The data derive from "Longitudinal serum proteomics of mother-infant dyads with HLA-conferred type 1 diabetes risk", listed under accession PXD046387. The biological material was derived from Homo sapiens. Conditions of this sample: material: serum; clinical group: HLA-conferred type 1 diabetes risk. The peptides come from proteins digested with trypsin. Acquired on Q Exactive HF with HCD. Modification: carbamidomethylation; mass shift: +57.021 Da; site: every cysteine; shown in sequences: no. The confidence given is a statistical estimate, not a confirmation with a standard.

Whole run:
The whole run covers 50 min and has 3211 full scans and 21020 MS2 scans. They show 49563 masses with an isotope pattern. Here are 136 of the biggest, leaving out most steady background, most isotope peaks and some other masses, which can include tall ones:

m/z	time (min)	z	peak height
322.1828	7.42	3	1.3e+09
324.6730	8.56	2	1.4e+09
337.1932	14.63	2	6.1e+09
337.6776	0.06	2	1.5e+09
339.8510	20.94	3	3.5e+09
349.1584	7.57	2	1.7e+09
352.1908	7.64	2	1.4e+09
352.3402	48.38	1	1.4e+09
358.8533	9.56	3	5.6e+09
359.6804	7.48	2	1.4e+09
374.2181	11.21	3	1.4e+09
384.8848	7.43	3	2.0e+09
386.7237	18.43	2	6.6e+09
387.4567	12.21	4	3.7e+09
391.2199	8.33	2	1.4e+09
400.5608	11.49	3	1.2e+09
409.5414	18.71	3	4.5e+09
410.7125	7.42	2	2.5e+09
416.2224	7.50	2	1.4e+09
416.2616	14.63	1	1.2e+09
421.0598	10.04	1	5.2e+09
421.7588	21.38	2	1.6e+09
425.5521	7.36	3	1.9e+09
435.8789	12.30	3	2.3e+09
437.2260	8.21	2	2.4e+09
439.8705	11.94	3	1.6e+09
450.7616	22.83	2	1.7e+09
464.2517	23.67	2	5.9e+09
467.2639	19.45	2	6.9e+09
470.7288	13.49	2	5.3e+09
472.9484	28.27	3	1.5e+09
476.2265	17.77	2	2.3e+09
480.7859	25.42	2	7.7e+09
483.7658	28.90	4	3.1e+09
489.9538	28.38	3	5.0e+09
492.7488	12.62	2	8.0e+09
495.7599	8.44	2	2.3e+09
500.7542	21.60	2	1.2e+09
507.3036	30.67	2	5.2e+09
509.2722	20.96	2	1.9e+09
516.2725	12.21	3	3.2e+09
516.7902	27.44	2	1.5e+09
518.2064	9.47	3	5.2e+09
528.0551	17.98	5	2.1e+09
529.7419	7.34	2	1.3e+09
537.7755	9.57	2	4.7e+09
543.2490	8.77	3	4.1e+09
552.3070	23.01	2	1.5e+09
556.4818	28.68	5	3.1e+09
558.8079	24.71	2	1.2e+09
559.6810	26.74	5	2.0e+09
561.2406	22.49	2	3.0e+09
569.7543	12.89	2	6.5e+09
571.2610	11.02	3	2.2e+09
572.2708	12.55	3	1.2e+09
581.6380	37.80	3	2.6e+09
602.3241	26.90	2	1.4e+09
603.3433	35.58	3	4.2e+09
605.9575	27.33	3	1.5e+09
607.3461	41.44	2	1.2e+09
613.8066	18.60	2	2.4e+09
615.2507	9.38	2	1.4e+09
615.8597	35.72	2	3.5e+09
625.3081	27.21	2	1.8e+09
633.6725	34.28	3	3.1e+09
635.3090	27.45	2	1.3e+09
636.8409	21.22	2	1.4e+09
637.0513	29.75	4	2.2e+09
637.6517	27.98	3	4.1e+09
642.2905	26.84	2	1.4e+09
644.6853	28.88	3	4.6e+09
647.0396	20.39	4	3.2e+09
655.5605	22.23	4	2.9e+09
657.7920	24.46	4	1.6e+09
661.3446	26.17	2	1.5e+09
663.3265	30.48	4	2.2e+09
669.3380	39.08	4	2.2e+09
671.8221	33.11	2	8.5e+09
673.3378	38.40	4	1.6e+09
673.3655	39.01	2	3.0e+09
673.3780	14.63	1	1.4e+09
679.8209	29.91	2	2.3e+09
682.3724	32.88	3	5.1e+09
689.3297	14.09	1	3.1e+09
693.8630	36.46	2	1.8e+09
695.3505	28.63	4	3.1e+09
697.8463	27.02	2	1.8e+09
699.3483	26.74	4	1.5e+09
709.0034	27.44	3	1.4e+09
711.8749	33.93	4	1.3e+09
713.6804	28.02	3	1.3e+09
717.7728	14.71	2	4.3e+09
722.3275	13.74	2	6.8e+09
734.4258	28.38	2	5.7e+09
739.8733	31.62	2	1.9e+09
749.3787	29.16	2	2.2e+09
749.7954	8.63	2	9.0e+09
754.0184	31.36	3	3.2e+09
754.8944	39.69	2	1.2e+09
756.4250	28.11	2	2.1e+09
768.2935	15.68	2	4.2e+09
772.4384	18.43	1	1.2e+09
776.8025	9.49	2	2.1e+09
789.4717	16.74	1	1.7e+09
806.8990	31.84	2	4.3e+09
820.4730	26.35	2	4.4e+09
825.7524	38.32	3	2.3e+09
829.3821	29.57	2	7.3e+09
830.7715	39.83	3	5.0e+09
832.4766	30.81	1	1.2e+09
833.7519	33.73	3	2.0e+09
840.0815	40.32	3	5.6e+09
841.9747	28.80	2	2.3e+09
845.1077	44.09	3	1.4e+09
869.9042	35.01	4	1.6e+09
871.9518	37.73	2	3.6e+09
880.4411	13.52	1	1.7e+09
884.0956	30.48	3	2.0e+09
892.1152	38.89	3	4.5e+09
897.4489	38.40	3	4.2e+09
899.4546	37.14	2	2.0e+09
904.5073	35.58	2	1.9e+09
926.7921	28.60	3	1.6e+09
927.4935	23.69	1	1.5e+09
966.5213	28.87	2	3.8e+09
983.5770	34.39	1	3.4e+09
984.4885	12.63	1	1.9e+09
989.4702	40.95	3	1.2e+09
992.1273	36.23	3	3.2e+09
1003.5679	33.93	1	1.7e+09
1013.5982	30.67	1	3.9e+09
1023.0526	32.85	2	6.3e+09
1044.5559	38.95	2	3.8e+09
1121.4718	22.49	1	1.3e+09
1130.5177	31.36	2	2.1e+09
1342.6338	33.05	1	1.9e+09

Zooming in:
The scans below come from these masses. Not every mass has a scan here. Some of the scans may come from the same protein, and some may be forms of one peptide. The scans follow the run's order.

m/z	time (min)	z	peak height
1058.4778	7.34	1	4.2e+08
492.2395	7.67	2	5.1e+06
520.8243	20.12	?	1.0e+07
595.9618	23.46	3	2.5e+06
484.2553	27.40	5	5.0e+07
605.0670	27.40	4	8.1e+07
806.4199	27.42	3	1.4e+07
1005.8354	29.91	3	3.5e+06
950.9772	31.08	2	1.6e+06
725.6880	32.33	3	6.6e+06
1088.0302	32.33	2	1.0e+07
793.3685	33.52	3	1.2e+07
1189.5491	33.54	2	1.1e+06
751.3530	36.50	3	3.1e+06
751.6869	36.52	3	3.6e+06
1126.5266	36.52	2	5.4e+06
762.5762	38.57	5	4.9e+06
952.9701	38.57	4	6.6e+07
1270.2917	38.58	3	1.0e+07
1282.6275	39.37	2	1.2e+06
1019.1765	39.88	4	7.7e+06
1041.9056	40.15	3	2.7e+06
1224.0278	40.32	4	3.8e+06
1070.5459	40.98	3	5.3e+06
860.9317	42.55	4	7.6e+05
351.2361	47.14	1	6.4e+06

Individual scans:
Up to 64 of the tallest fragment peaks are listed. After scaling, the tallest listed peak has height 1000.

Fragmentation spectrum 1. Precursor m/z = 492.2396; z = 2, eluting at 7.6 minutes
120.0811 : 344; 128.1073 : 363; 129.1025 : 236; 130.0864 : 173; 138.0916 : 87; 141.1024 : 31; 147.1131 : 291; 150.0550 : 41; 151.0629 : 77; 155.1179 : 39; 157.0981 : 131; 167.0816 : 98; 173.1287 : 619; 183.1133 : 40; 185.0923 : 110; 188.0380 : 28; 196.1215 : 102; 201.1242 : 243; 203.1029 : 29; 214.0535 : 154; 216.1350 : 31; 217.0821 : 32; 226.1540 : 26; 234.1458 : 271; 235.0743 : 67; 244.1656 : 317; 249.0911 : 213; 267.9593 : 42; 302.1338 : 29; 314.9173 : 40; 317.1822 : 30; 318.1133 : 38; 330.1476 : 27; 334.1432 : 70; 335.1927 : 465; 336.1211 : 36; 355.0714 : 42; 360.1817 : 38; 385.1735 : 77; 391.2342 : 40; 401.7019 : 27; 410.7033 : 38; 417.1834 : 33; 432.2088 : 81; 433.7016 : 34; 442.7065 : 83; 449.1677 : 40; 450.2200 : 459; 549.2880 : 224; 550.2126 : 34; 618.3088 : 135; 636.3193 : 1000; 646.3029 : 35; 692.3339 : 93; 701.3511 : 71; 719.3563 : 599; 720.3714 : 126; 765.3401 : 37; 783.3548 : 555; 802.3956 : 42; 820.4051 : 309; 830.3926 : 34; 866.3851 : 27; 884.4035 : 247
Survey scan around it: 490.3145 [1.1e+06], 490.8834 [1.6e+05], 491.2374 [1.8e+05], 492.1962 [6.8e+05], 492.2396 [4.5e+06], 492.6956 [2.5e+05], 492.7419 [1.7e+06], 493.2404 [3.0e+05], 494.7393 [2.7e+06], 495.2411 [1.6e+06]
Call: VTM(+15.99)SVDTSK (99%)
Peaks accounted for: y1 147.11; y2 234.15; y3 335.19; y4 450.22; y5 549.29; y6 636.32; y7 783.35; y8 884.40; y8 2+ 442.71; b2 201.12; y1-H2O 129.10; y1-NH3 130.09; y2-H2O 216.14; y3-H2O 317.18; y4-H2O 432.21; y6-H2O 618.31; y7-CH4SO 719.36; y7-H2O 765.34; y8-CH4SO 820.41; y8-H2O 866.39; y8-CH4SO 2+ 410.70; y8-H2O 2+ 433.70; b2-H2O 183.11; b3-H2O 330.15; b4-H2O 417.18; a2 173.13; internal DT 217.08; internal M(+15.99)S 235.07; internal TM(+15.99) 249.09; internal SVD 302.13; internal TM(+15.99)S-H2O 318.11; internal M(+15.99)SV 334.14; internal TM(+15.99)S 336.12; internal M(+15.99)SVD 449.17

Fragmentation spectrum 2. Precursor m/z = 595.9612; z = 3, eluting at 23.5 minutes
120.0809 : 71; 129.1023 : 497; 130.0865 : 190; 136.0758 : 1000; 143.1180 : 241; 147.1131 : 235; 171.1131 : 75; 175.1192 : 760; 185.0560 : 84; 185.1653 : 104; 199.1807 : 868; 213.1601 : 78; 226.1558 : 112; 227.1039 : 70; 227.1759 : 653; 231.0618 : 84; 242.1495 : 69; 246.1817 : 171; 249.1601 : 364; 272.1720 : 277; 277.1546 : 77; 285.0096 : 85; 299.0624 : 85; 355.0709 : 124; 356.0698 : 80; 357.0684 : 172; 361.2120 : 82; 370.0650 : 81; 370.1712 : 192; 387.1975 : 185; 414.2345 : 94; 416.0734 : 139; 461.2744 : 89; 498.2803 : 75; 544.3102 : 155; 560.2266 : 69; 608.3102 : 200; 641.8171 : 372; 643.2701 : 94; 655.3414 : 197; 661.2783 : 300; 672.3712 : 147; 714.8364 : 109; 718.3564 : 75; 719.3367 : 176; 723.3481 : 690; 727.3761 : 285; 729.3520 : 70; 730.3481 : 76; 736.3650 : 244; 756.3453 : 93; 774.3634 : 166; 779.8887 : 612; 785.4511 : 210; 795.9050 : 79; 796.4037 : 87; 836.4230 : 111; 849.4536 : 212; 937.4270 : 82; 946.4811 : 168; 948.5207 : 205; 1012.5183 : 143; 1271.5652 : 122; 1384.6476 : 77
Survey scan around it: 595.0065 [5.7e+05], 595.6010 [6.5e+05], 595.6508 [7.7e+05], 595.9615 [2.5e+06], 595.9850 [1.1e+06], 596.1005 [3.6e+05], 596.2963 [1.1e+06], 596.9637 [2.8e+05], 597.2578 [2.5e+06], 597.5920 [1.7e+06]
Call: DDSKNTLYLQM(+15.99)NSLK (99%)
Peaks accounted for: y1 147.11; y4 461.27; y5 608.31; y6 736.37; y7 849.45; y8 1012.52; b2 231.06; b5 560.23; b6 661.28; b7 774.36; b8 937.43; y1-H2O 129.10; y1-NH3 130.09; y5-CH4SO 544.31; y6-CH4SO 672.37; y6-H2O 718.36; y6-NH3 719.34; y7-CH4SO 785.45; y8-CH4SO 948.52; b6-H2O 643.27; b7-H2O 756.35; imm. Y 136.08

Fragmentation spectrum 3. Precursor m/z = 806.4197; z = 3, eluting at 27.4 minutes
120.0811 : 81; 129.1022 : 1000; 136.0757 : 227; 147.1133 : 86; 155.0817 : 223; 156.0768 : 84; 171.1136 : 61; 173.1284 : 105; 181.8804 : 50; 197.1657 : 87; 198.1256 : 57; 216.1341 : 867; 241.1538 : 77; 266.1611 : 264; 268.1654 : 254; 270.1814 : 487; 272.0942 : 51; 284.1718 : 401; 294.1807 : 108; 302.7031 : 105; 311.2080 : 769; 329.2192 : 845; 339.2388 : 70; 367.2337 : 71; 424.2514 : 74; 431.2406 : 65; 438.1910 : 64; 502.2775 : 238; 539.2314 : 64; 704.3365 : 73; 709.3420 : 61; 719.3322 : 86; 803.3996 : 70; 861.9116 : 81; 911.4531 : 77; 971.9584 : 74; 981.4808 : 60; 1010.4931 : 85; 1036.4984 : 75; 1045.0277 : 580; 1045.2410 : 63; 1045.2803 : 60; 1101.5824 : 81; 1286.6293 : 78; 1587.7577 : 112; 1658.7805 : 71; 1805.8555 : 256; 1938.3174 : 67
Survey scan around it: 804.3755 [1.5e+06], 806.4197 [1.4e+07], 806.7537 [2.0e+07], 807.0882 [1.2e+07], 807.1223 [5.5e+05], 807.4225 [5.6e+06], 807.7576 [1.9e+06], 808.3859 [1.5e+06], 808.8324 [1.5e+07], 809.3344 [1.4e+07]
Call: SKLPGIVAEGRDDLYVSDAFHK (90%)
Peaks accounted for: y1 147.11; y2 284.17; y3 431.24; y4 502.28; y6 704.34; y7 803.40; y15 2+ 861.91; y16 2+ 911.45; y19 2+ 1045.03; b2 216.13; b3 329.22; y1-H2O 129.10; y2-H2O 266.16; y19-NH3 2+ 1036.50; b2-H2O 198.13; b3-H2O 311.21; internal PG 155.08; internal GI 171.11; internal LPG 268.17; internal GIV 270.18; internal KLP 339.24; internal PGIV 367.23; imm. F 120.08; imm. Y 136.08

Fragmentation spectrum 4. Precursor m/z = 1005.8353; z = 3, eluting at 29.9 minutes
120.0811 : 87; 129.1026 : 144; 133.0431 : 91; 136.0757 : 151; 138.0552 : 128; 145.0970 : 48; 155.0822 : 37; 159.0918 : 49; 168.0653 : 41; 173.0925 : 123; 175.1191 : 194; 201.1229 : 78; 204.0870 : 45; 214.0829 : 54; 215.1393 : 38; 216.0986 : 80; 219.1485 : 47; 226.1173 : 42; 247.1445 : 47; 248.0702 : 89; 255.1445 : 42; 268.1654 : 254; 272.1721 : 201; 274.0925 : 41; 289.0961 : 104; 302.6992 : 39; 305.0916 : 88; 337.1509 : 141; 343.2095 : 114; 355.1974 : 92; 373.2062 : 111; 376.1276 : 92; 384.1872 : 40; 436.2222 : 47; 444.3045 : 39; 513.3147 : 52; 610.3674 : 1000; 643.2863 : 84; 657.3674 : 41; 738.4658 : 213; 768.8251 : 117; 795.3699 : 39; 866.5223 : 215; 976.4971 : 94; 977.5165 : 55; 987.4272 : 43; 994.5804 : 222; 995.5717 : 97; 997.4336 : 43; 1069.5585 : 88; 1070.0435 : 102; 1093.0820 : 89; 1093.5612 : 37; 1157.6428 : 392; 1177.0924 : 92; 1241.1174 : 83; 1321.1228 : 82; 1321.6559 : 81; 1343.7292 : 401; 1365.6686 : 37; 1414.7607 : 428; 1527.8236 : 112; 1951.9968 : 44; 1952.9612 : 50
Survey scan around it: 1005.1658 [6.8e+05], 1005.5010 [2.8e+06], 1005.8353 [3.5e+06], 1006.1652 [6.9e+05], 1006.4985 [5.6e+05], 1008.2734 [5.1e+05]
Call: ATLSCGASQSVSSSYLAWYQQKPGLAPR selected as M+2 (99%)
Peaks accounted for: y1 175.12; y2 272.17; y3 343.21; y5 513.31; y6 610.37; y7 738.47; y8 866.52; y9 994.58; y10 1157.64; y11 1343.73; y12 1414.76; y17 1952.00; y17 2+ 976.50; y19 2+ 1069.56; y21 2+ 1177.09; y23 2+ 1241.12; b2 173.09; b4 373.21; y2-NH3 255.14; b2-H2O 155.08; b3-H2O 268.17; b4-H2O 355.20; b7-H2O 643.29; a2 145.10; internal LS 201.12; internal TL 215.14; internal SQ 216.10; internal SC 248.07; internal CGA 289.10; internal SCG 305.09; internal SCGA 376.13; imm. C(cam) 133.04; imm. Y 136.08; imm. W 159.09

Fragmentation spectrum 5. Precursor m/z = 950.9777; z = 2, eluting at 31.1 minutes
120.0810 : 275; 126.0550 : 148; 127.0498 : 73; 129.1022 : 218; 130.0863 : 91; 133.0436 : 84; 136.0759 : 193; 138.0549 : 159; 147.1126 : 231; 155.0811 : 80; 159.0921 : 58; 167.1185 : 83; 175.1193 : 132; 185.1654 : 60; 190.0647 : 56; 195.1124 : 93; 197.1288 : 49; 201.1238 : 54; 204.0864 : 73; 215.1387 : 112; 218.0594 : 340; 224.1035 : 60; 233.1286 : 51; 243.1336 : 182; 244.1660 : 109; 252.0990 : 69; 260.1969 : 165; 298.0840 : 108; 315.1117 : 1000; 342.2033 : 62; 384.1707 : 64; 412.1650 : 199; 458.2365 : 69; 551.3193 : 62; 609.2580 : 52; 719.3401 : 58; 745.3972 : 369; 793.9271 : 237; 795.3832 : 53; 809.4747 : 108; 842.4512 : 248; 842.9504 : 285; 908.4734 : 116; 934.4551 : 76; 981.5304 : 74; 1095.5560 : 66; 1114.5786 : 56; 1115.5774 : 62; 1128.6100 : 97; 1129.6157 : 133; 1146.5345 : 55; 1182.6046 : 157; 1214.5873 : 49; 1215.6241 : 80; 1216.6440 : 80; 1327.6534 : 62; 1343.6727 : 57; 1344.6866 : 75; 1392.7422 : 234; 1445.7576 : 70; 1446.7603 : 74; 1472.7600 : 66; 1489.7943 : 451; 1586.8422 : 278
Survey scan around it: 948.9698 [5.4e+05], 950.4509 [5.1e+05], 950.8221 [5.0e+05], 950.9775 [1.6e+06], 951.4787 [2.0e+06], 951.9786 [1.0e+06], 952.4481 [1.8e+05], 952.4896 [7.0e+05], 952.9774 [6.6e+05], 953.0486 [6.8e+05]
Call: CGPPPPISNGDTTSFLLK (99%)
Peaks accounted for: y1 147.11; y2 260.20; y7 809.47; y9 981.53; y10 1095.56; y11 1182.60; y13 1392.74; y14 1489.79; y14 2+ 745.40; y15 1586.84; y15 2+ 793.93; y16 2+ 842.45; b2 218.06; b3 315.11; b4 412.17; y1-H2O 129.10; y1-NH3 130.09; y14-NH3 1472.76; a1 133.04; a2 190.06; a4 384.17; internal GP 155.08; internal PP-CO 167.12; internal PP 195.11; internal IS 201.12; imm. F 120.08; y16 2+ M+1 842.95

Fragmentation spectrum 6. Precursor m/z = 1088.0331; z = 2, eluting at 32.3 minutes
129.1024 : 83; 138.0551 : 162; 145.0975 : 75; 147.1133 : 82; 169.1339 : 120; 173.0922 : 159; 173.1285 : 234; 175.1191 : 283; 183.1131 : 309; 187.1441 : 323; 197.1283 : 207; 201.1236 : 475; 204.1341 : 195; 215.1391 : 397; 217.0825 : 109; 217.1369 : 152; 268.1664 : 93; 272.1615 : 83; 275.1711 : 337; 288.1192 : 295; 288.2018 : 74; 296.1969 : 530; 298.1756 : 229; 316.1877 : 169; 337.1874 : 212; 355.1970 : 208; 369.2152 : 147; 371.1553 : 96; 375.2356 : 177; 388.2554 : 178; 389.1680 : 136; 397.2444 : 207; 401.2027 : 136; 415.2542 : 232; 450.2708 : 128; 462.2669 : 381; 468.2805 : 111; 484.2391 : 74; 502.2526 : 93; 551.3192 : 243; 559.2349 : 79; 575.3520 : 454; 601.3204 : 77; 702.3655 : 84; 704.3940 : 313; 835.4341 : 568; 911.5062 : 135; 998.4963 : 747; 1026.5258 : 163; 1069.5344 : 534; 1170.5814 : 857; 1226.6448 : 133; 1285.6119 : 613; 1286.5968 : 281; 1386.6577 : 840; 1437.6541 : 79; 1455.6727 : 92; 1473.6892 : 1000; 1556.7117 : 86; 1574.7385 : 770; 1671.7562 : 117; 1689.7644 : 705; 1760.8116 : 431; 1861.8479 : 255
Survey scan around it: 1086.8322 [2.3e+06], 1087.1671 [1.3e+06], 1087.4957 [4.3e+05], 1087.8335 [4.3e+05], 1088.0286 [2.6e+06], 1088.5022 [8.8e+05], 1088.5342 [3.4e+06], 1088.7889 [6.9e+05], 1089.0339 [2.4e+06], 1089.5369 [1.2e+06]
Call: VTITADTSTDTAYMELSSLR (99%)
Peaks accounted for: y1 175.12; y2 288.20; y3 375.24; y4 462.27; y5 575.35; y6 704.39; y7 835.43; y8 998.50; y9 1069.53; y10 1170.58; y11 1285.61; y12 1386.66; y13 1473.69; y14 1574.74; y15 1689.76; y16 1760.81; y17 1861.85; b2 201.12; b4 415.25; b6 601.32; b7 702.37; y13-H2O 1455.67; y15-H2O 1671.76; b2-H2O 183.11; b3-H2O 296.20; b4-H2O 397.24; b5-H2O 468.28; a2 173.13; internal TA-CO 145.10; internal TA 173.09; internal TI-CO 187.14; internal TI-H2O 197.13; internal TI 215.14; internal DT 217.08; internal TAD 288.12; internal TIT-H2O 298.18; internal TIT 316.19; internal TADT 389.17; internal ITAD 401.20
Another precursor seems to contribute: IMNGEADAM(+15.99)SLDGGFVYIAGK [z=2] - y1 147.11; y2 204.13; y3 275.17; y4 388.26; y5 551.32; y10 1026.53; y12 1226.64

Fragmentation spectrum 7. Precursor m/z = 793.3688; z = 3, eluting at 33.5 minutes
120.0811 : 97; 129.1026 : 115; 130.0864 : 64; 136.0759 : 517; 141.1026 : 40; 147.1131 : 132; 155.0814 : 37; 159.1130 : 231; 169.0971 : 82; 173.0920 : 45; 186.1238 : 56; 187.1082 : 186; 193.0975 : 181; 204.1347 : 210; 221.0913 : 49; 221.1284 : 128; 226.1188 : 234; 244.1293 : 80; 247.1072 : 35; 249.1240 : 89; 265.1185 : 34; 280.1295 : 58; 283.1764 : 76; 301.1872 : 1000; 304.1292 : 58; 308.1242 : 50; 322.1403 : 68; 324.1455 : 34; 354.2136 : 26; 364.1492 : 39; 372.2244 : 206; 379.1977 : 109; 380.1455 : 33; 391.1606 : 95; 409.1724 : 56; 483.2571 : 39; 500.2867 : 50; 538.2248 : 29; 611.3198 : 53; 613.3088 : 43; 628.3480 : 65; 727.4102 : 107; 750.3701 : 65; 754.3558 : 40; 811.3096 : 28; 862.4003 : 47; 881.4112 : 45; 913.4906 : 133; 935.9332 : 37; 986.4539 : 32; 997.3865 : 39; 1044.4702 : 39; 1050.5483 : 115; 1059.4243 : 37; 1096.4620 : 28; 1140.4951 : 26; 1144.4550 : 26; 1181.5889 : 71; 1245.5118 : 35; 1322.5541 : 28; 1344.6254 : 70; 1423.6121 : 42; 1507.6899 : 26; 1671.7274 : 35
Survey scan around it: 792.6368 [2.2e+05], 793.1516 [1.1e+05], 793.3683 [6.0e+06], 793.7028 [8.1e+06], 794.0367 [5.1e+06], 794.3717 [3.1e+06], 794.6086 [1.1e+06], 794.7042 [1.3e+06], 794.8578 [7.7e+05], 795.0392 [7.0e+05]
Call: VSGYTFTDYYMHWVQQAPGK (99%)
Peaks accounted for: y1 147.11; y2 204.13; y3 301.19; y4 372.22; y5 500.29; y6 628.35; y7 727.41; y8 913.49; y9 1050.55; y10 1181.59; y12 2+ 754.36; y14 2+ 862.40; y15 2+ 935.93; y16 2+ 986.45; b2 187.11; b3 244.13; y1-H2O 129.10; y1-NH3 130.09; y2-H2O 186.12; y3-H2O 283.18; y4-H2O 354.21; y5-NH3 483.26; y6-NH3 611.32; b2-H2O 169.10; b3-H2O 226.12; a2 159.11; internal PG 155.08; internal GY-CO 193.10; internal GY 221.09; internal TF-CO 221.13; internal YT-H2O 247.11; internal TF 249.12; internal YT 265.12; internal GYT-H2O 304.13; internal SGY 308.12; internal GYT 322.14; internal HW 324.15; internal FTD 364.15; internal TDY 380.15; internal SGYT 409.17; imm. F 120.08; imm. Y 136.08

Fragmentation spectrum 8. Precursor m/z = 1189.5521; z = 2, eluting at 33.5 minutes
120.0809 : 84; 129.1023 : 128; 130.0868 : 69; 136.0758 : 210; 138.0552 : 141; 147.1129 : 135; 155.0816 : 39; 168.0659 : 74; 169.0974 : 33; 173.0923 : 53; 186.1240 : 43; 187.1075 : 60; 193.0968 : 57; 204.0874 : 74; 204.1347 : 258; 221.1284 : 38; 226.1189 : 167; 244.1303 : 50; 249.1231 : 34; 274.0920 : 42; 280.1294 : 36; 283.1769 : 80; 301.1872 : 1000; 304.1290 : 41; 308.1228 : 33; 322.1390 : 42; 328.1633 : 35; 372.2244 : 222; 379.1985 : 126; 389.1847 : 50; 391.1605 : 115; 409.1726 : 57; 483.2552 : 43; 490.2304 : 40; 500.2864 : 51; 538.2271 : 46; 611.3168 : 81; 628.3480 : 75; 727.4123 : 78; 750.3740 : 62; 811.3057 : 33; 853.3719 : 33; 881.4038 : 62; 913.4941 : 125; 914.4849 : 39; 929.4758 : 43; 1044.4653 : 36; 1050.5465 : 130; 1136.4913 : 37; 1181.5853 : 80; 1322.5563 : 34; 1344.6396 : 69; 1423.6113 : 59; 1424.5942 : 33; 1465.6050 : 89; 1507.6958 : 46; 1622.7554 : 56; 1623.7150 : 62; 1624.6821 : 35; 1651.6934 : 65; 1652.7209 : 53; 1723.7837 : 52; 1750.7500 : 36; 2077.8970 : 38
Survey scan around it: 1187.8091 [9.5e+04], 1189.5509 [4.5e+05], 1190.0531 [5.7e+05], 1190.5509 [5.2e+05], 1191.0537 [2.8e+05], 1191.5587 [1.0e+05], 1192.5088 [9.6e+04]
Same neutral mass as scan 7, in a different charge state and at about the same time. The peaks in common include that scan's y3, y4, y5, y6, y7, y8, y9 and y10.
Call: VSGYTFTDYYMHWVQQAPGK (99%)
Peaks accounted for: y1 147.11; y2 204.13; y3 301.19; y4 372.22; y5 500.29; y6 628.35; y7 727.41; y8 913.49; y9 1050.55; y10 1181.59; y11 1344.64; y12 1507.70; y13 1622.76; y14 1723.78; b2 187.11; b3 244.13; b12 1465.61; b13 1651.69; b14 1750.75; b17 2077.90; y1-H2O 129.10; y1-NH3 130.09; y2-H2O 186.12; y3-H2O 283.18; y5-NH3 483.26; y6-NH3 611.32; b2-H2O 169.10; b3-H2O 226.12; b4-H2O 389.18; b5-H2O 490.23; b8-H2O 853.37; internal PG 155.08; internal TF-CO 221.13; internal TF 249.12; internal GYT-H2O 304.13; internal SGY 308.12; internal GYT 322.14; internal QQA 328.16; internal SGYT 409.17; imm. F 120.08; imm. Y 136.08

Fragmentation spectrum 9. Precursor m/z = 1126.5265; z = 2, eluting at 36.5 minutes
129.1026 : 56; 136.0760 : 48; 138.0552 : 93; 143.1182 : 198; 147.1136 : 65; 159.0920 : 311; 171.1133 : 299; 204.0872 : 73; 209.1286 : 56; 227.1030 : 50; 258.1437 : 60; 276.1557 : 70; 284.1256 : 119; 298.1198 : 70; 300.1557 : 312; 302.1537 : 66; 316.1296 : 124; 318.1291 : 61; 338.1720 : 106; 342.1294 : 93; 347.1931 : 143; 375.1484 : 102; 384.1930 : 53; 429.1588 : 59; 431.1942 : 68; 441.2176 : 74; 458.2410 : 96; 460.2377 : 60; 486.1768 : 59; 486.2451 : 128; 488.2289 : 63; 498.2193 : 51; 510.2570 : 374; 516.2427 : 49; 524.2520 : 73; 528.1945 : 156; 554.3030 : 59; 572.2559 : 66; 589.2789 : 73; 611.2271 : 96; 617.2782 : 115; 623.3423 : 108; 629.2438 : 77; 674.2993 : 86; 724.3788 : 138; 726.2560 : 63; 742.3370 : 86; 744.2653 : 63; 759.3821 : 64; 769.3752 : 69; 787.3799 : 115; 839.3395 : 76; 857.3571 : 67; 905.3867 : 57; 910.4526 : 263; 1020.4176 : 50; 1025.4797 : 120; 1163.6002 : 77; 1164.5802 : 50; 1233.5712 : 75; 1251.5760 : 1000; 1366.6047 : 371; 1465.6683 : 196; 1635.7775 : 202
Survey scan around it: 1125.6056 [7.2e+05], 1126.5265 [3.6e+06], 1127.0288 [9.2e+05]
Call: GLEWMGLVDPEDGETIYAEK (99%)
Peaks accounted for: y1 147.11; y2 276.16; y3 347.19; y4 510.26; y5 623.34; y8 910.45; y9 1025.48; y11 1251.58; y12 1366.60; y13 1465.67; y15 1635.78; b2 171.11; b3 300.16; b5 617.28; b6 674.30; b7 787.38; y1-H2O 129.10; y2-H2O 258.14; y11-H2O 1233.57; b7-H2O 769.38; a2 143.12; a5 589.28; a7 759.38; internal PE 227.10; internal EW-H2O 298.12; internal MGL 302.15; internal EW 316.13; internal WM 318.13; internal DPE 342.13; internal WMG 375.15; internal PEDGE 528.19; internal PEDGET 629.24; imm. Y 136.08; imm. W 159.09

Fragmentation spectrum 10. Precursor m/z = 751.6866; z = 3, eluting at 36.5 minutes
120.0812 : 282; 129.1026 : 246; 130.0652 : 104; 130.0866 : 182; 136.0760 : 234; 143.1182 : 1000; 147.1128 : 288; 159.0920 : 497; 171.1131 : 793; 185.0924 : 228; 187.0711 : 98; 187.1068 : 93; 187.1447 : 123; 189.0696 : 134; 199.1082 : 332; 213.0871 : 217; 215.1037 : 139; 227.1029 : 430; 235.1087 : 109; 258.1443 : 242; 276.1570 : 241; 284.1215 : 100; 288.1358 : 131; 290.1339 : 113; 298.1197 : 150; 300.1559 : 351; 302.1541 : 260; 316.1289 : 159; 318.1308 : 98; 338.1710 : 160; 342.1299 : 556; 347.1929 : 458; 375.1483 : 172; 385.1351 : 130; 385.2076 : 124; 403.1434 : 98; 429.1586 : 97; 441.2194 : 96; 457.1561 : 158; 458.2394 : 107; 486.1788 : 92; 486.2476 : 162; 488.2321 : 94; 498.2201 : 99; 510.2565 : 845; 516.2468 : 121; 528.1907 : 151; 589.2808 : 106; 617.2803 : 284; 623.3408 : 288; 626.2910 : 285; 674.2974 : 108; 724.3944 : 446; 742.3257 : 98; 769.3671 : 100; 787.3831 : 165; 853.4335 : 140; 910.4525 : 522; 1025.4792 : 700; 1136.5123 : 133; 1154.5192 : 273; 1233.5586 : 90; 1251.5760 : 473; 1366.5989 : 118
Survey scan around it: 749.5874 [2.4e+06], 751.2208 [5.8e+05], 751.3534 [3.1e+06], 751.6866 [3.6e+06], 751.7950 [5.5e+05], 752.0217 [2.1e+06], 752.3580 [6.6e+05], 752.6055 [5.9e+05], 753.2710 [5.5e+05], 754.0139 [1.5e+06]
Call: GLEWMGLVDPEDGETIYAEK selected as M+1 (99%)
Peaks accounted for: y1 147.11; y2 276.16; y3 347.19; y4 510.26; y5 623.34; y6 724.39; y7 853.43; y8 910.45; y9 1025.48; y10 1154.52; y11 1251.58; y11 2+ 626.29; y12 1366.60; b2 171.11; b3 300.16; b5 617.28; b6 674.30; b7 787.38; y1-H2O 129.10; y1-NH3 130.09; y2-H2O 258.14; y10-H2O 1136.51; y11-H2O 1233.56; b7-H2O 769.37; a2 143.12; a5 589.28; internal DP-CO 185.09; internal GE 187.07; internal VD-CO 187.11; internal MG 189.07; internal PE-CO 199.11; internal DP 213.09; internal VD 215.10; internal PE 227.10; internal YA 235.11; internal EW-CO 288.14; internal EW-H2O 298.12; internal MGL 302.15; internal EW 316.13; internal DPE 342.13; internal WMG 375.15; internal GLVD 385.21; internal DGET 403.14; internal DPED 457.16; internal WMGL 488.23; internal PEDGE 528.19; imm. Y 136.08; imm. W 159.09

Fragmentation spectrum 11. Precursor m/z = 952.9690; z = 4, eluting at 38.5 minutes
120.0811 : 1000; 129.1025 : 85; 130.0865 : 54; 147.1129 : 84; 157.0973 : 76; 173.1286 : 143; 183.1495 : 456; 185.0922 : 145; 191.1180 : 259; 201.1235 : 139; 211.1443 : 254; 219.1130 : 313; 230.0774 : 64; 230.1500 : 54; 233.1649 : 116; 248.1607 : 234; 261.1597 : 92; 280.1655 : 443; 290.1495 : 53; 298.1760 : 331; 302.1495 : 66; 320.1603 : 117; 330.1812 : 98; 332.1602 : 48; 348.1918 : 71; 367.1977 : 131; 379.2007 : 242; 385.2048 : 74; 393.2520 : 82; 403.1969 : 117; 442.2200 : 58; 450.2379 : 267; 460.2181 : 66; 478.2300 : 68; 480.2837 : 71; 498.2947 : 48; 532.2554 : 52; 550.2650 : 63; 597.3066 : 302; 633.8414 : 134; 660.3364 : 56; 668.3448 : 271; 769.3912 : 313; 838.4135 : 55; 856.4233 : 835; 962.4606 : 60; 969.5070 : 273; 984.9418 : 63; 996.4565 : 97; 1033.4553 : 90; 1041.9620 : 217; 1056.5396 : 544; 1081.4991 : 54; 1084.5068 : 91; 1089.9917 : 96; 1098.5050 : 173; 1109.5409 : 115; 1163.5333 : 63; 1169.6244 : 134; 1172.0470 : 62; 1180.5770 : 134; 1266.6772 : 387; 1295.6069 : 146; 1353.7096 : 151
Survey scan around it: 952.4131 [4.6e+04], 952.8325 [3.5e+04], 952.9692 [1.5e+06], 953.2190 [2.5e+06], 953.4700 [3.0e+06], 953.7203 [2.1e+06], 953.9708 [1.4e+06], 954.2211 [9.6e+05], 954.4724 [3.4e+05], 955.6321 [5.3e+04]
Call: FATTFYQHLADSKNDNDNIFLSPLSISTAFAMTK (99%)
Peaks accounted for: y1 147.11; y2 248.16; y3 379.20; y4 450.24; y5 597.31; y6 668.34; y7 769.39; y8 856.42; y9 969.51; y10 1056.54; y11 1169.62; y12 1266.68; y12 2+ 633.84; y13 1353.71; b2 219.11; b3 320.16; b8 996.46; b9 1109.54; b10 1180.58; b11 1295.61; b17 2+ 984.94; b18 2+ 1041.96; b19 2+ 1098.51; b20 2+ 1172.05; y1-H2O 129.10; y1-NH3 130.09; y2-H2O 230.15; y5-H2O 2+ 290.15; y8-H2O 838.41; b3-H2O 302.15; b4-H2O 403.20; b5-H2O 550.27; b18-NH3 2+ 1033.46; b19-NH3 2+ 1089.99; a2 191.12; internal SP-CO 157.10; internal LS-CO 173.13; internal PL-CO 183.15; internal SP 185.09; internal LS 201.12; internal PL 211.14; internal ND 230.08; internal IF-CO 233.16; internal IF 261.16; internal LSP-H2O 280.17; internal LSP 298.18; internal FLS-H2O 330.18; internal FLS 348.19; internal PLSIS 498.29; imm. F 120.08

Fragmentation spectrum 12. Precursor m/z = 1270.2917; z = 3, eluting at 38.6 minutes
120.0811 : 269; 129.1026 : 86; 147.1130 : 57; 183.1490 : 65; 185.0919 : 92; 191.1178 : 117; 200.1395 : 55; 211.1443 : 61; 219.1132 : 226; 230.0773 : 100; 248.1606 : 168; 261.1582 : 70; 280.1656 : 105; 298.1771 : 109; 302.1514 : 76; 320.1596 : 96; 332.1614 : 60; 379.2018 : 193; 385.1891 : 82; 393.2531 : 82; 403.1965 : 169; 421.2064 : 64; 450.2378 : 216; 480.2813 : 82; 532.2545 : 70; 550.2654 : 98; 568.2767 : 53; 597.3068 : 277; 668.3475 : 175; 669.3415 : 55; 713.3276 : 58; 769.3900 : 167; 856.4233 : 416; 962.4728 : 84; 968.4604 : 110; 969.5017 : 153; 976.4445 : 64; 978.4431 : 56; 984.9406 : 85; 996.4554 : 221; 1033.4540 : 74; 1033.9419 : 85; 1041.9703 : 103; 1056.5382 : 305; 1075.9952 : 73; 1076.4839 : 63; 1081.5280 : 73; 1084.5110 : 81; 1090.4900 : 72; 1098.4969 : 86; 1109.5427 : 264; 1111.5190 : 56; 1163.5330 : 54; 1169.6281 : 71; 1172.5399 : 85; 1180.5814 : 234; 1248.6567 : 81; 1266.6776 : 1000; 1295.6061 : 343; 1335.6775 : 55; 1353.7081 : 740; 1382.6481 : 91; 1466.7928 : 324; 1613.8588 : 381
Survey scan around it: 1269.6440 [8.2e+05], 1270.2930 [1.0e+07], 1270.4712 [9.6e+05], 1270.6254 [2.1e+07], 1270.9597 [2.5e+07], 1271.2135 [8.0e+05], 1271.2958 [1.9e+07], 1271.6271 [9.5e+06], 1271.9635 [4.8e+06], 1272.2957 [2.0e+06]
The same neutral mass as scan 11, in a different charge state and at about the same time. Recurring here: that scan's y6, y7, y8, y9, y10, y11, y12 and y13.
Call: FATTFYQHLADSKNDNDNIFLSPLSISTAFAMTK (99%)
Peaks accounted for: y1 147.11; y2 248.16; y3 379.20; y4 450.24; y5 597.31; y6 668.35; y7 769.39; y8 856.42; y9 969.50; y10 1056.54; y11 1169.63; y12 1266.68; y13 1353.71; y14 1466.79; y15 1613.86; b2 219.11; b3 320.16; b4 421.21; b5 568.28; b8 996.46; b9 1109.54; b10 1180.58; b11 1295.61; b12 1382.65; b17 2+ 984.94; b18 2+ 1041.97; b19 2+ 1098.50; y1-H2O 129.10; y12-H2O 1248.66; b3-H2O 302.15; b4-H2O 403.20; b5-H2O 550.27; b6-H2O 713.33; b8-H2O 978.44; b18-NH3 2+ 1033.45; a2 191.12; a8 968.46; internal PL-CO 183.15; internal SP 185.09; internal PL 211.14; internal ND 230.08; internal IF 261.16; internal LSP-H2O 280.17; internal LSP 298.18; imm. F 120.08

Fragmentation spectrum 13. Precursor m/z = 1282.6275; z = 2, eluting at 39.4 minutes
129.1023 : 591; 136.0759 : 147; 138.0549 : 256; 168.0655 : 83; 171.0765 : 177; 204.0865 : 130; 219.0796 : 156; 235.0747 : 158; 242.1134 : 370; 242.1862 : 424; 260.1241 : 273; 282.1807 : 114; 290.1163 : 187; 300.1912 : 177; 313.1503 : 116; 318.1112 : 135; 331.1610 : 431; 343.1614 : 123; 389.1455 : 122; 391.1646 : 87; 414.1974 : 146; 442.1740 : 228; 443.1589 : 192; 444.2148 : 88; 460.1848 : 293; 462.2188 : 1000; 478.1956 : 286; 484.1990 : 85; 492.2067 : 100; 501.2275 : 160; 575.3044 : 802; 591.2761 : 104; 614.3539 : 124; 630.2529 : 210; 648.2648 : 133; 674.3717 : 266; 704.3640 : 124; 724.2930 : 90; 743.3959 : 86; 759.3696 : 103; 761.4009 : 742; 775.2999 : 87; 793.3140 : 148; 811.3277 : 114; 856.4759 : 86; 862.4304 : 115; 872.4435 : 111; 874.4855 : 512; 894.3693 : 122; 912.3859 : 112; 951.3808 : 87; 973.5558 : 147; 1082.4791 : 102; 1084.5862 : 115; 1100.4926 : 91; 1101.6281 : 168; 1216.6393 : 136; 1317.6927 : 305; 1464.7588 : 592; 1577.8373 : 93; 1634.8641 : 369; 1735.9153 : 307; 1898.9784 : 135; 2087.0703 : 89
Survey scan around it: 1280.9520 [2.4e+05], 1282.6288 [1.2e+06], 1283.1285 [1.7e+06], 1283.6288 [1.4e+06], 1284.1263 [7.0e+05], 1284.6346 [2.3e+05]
Call: STAAM(+15.99)STYTGIFTDQVLSVLKGEE (99%)
Peaks accounted for: y4 462.22; y5 575.30; y6 674.37; y7 761.40; y8 874.49; y9 973.56; y10 1101.63; y11 1216.64; y12 1317.69; y13 1464.76; y14 1577.84; y15 1634.86; y16 1735.92; y17 1898.98; y19 2087.07; b3 260.12; b4 331.16; b5 478.20; b11 1100.49; y4-H2O 444.21; y7-H2O 743.40; y8-H2O 856.48; y10-NH3 1084.59; b2-H2O 171.08; b3-H2O 242.11; b4-H2O 313.15; b5-CH4SO 414.20; b5-H2O 460.18; b6-CH4SO 501.23; b7-H2O 648.26; b8-H2O 811.33; b9-H2O 912.39; b11-H2O 1082.48; internal AM(+15.99) 219.08; internal M(+15.99)S 235.07; internal LK 242.19; internal VLS-H2O 282.18; internal AAM(+15.99) 290.12; internal VLS 300.19; internal DQV 343.16; internal TAAM(+15.99) 391.16; internal FTDQ 492.21; imm. Y 136.08

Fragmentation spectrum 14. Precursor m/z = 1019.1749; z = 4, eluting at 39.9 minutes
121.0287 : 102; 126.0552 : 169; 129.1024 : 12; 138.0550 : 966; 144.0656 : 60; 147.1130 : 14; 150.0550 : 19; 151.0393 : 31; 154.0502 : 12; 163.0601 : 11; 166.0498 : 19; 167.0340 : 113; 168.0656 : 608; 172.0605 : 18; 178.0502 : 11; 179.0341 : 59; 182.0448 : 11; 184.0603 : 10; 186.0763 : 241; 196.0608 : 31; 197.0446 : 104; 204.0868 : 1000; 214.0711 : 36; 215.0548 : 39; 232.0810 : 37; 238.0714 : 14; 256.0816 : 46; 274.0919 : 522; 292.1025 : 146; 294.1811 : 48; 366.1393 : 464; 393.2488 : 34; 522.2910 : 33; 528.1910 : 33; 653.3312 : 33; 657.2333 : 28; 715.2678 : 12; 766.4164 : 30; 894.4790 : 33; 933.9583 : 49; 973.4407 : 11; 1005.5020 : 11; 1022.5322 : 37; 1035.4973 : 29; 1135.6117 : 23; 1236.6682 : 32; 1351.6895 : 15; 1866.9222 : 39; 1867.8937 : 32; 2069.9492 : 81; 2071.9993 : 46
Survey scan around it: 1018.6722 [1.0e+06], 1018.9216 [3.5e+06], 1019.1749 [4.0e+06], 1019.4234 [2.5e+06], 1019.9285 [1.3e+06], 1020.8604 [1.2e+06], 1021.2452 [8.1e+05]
Call: LGACN(+2204.77)DTLQQLMEVFK selected as M+2 (90%)
Peaks accounted for: y1 147.11; y2 294.18; y3 393.25; y4 522.29; y5 653.33; y6 766.42; y7 894.48; y8 1022.53; y9 1135.61; y10 1236.67; y11 1351.69; b9 973.44; y1-H2O 129.10; y8-NH3 1005.50; b7-NH3 715.27; ox HexNAc fragment 138.06; ox HexNAc fragment 144.07; ox HexNAc-2H2O 168.07; ox HexNAc-H2O 186.08; ox HexNAc 204.09; ox NeuAc-H2O 274.09; ox NeuAc 292.10; ox HexHexNAc 366.14; ox Hex2HexNAc 528.19; ox HexHexNAcNeuAc 657.23; Y0 2+ 933.96; Y1 2+ 1035.50; Y0 1866.92

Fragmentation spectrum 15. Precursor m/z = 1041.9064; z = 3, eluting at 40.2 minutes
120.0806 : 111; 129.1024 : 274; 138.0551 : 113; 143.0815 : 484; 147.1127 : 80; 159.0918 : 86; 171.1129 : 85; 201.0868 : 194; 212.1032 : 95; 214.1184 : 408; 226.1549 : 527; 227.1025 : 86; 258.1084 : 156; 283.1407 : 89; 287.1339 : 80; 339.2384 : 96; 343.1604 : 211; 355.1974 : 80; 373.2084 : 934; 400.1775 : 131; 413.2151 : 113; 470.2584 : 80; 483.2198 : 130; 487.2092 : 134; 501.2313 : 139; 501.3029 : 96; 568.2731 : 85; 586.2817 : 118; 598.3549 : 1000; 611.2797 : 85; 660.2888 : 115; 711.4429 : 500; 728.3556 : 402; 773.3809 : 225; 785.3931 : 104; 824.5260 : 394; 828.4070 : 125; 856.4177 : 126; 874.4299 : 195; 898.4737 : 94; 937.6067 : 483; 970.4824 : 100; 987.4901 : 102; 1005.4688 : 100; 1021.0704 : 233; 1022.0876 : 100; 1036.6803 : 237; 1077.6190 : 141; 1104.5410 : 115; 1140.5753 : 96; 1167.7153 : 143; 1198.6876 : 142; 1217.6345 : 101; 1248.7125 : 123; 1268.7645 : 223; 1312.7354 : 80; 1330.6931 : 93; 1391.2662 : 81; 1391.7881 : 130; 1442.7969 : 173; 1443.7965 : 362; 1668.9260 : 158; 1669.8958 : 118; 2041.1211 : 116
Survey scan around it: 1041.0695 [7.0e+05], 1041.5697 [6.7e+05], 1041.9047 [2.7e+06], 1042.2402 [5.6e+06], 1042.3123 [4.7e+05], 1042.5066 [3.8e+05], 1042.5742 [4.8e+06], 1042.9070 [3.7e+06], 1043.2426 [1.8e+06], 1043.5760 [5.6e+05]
Call: (+43.01)-VAEGTQVLELPFKGDDITMVLILPKPEK (90%)
Peaks accounted for: y1 147.11; y3 373.21; y4 501.30; y5 598.35; y6 711.44; y7 824.53; y8 937.61; y9 1036.68; y10 1167.72; y11 1268.76; y15 1668.93; y18 2041.12; y18 2+ 1021.07; y19 2+ 1077.62; y21 2+ 1198.69; y25 2+ 1391.27; b1 143.08; b2 214.12; b3 343.16; b4 400.18; b5 501.23; b7 728.36; b9 970.48; y1-H2O 129.10; y3-H2O 355.20; b5-H2O 483.22; b6-H2O 611.28; internal AE 201.09; internal PK 226.15; internal PE 227.10; internal AEG 258.11; internal GTQ 287.13; internal LPK 339.24; internal QVLE 470.26; imm. F 120.08

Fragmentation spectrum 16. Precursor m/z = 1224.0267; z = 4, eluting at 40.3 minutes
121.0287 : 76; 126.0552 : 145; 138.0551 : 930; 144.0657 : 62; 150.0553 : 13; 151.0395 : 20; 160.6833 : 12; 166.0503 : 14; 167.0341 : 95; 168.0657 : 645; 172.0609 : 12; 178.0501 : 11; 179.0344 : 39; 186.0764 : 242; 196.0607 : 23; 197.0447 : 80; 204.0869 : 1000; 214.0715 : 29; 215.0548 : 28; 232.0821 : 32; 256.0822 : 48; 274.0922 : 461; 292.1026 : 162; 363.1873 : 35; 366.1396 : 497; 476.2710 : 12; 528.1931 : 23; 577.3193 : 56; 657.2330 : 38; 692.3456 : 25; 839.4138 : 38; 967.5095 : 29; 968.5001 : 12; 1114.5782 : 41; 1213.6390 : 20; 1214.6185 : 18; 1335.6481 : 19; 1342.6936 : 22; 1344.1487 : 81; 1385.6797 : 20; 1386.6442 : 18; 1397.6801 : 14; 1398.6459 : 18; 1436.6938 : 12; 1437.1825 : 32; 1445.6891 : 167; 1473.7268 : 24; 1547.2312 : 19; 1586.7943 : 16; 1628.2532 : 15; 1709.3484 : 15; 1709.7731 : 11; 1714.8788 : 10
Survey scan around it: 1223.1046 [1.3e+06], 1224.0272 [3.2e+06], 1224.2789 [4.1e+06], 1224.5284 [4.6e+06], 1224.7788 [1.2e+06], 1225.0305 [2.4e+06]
Call: LGACN(+2204.77)DTLQQLMEVFKFDTISEK selected as M+1 (90%)
Peaks accounted for: y3 363.19; y4 476.27; y5 577.32; y6 692.35; y7 839.41; y8 967.51; y9 1114.58; y10 1213.64; y11 1342.69; y12 1473.73; y14 1714.88; ox HexNAc fragment 138.06; ox HexNAc fragment 144.07; ox HexNAc-2H2O 168.07; ox HexNAc-H2O 186.08; ox HexNAc 204.09; ox NeuAc-H2O 274.09; ox NeuAc 292.10; ox HexHexNAc 366.14; ox Hex2HexNAc 528.19; ox HexHexNAcNeuAc 657.23; Y0 2+ 1344.15; Y1 2+ 1445.69; Y2 2+ 1547.23; Y3 2+ 1628.25

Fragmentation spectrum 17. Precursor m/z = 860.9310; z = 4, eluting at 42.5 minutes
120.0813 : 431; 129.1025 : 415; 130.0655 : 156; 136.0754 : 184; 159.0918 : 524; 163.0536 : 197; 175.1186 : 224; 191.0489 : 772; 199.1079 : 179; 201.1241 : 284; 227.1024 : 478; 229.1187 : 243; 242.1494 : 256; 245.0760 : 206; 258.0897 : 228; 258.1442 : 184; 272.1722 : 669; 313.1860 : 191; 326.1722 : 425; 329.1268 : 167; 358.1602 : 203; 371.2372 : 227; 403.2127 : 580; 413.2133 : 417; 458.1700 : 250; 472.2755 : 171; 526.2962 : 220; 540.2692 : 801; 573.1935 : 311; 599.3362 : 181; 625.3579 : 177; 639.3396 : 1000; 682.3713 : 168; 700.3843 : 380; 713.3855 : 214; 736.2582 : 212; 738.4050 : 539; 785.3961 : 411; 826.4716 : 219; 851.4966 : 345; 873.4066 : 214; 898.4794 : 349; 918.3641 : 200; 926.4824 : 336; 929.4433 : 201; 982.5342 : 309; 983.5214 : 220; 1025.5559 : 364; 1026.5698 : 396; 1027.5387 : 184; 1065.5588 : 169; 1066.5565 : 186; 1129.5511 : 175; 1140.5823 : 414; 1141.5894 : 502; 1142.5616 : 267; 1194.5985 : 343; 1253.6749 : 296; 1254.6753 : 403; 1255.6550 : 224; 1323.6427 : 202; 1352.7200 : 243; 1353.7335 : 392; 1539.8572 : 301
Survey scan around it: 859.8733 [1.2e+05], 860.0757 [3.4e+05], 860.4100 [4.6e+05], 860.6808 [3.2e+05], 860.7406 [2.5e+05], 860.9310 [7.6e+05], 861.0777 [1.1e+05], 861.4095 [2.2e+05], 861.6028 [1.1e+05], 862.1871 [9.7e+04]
Call: VEKELTPEVLQEWLDELEEM(+15.99)MLVVHMPR selected as M+2 (90%) / VEKELTPEVLQEWLDELEEMM(+15.99)LVVHMPR selected as M+2 (5%)
Fragments explained for the leading candidate: y1 175.12; y2 272.17; y3 403.21; y4 540.27; y5 639.34; y6 738.41; y7 851.50; y8 982.53; y9 1129.55; y15 2+ 929.44; b2 229.12; b5 599.34; b6 700.38; b8 926.48; b9 1025.56; b6-H2O 682.37; a2 201.12; internal PEV 326.17; internal LDE 358.16; internal KELT 472.28; imm. W 159.09

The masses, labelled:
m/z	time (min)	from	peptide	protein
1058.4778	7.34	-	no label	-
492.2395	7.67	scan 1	VTM(+15.99)SVDTSK	IGHV4-28
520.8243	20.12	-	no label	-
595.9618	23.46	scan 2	DDSKNTLYLQM(+15.99)NSLK	IGHV3-15
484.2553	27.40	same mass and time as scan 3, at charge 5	SKLPGIVAEGRDDLYVSDAFHK	SERPINC1
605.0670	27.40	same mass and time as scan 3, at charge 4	SKLPGIVAEGRDDLYVSDAFHK	SERPINC1
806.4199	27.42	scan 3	SKLPGIVAEGRDDLYVSDAFHK	SERPINC1
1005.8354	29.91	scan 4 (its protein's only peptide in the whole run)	ATLSCGASQSVSSSYLAWYQQKPGLAPR selected as M+2	IGKV3D-20 (rests on one peptide)
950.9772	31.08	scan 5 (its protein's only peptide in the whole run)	CGPPPPISNGDTTSFLLK	CFHR3 (or a close relative) (rests on one peptide)
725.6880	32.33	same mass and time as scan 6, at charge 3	VTITADTSTDTAYMELSSLR	IGHV1-69-2
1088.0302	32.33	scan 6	VTITADTSTDTAYMELSSLR	IGHV1-69-2
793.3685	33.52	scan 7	VSGYTFTDYYMHWVQQAPGK	IGHV1-69-2
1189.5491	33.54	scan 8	VSGYTFTDYYMHWVQQAPGK	IGHV1-69-2
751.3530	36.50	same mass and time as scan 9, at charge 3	GLEWMGLVDPEDGETIYAEK	IGHV1-69-2
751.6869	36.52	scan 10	GLEWMGLVDPEDGETIYAEK selected as M+1	IGHV1-69-2
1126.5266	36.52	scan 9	GLEWMGLVDPEDGETIYAEK	IGHV1-69-2
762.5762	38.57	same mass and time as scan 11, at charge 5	FATTFYQHLADSKNDNDNIFLSPLSISTAFAMTK	SERPINC1
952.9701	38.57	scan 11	FATTFYQHLADSKNDNDNIFLSPLSISTAFAMTK	SERPINC1
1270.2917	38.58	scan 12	FATTFYQHLADSKNDNDNIFLSPLSISTAFAMTK	SERPINC1
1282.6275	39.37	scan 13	STAAM(+15.99)STYTGIFTDQVLSVLKGEE	APOC2
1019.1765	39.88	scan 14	LGACN(+2204.77)DTLQQLMEVFK selected as M+2	SERPINC1
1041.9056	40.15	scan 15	(+43.01)-VAEGTQVLELPFKGDDITMVLILPKPEK	SERPINC1
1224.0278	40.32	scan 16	LGACN(+2204.77)DTLQQLMEVFKFDTISEK selected as M+1	SERPINC1
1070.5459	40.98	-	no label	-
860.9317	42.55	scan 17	VEKELTPEVLQEWLDELEEM(+15.99)MLVVHMPR selected as M+2 (site uncertain)	SERPINC1
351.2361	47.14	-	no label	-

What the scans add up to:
- Scans 3, 11, 12, 14, 15, 16 and 17: 6 peptides of Antithrombin-III (SERPINC1, P01008). These scans cover residues 90-146, 295-322, 327-354 and 381-402 of its 464 residues.
- Scans 6, 7, 8, 9 and 10: 3 peptides of Immunoglobulin heavy variable 1-69-2 (IGHV1-69-2, A0A0G2JMI3). These scans cover residues 43-82 and 87-106 of its 117 residues.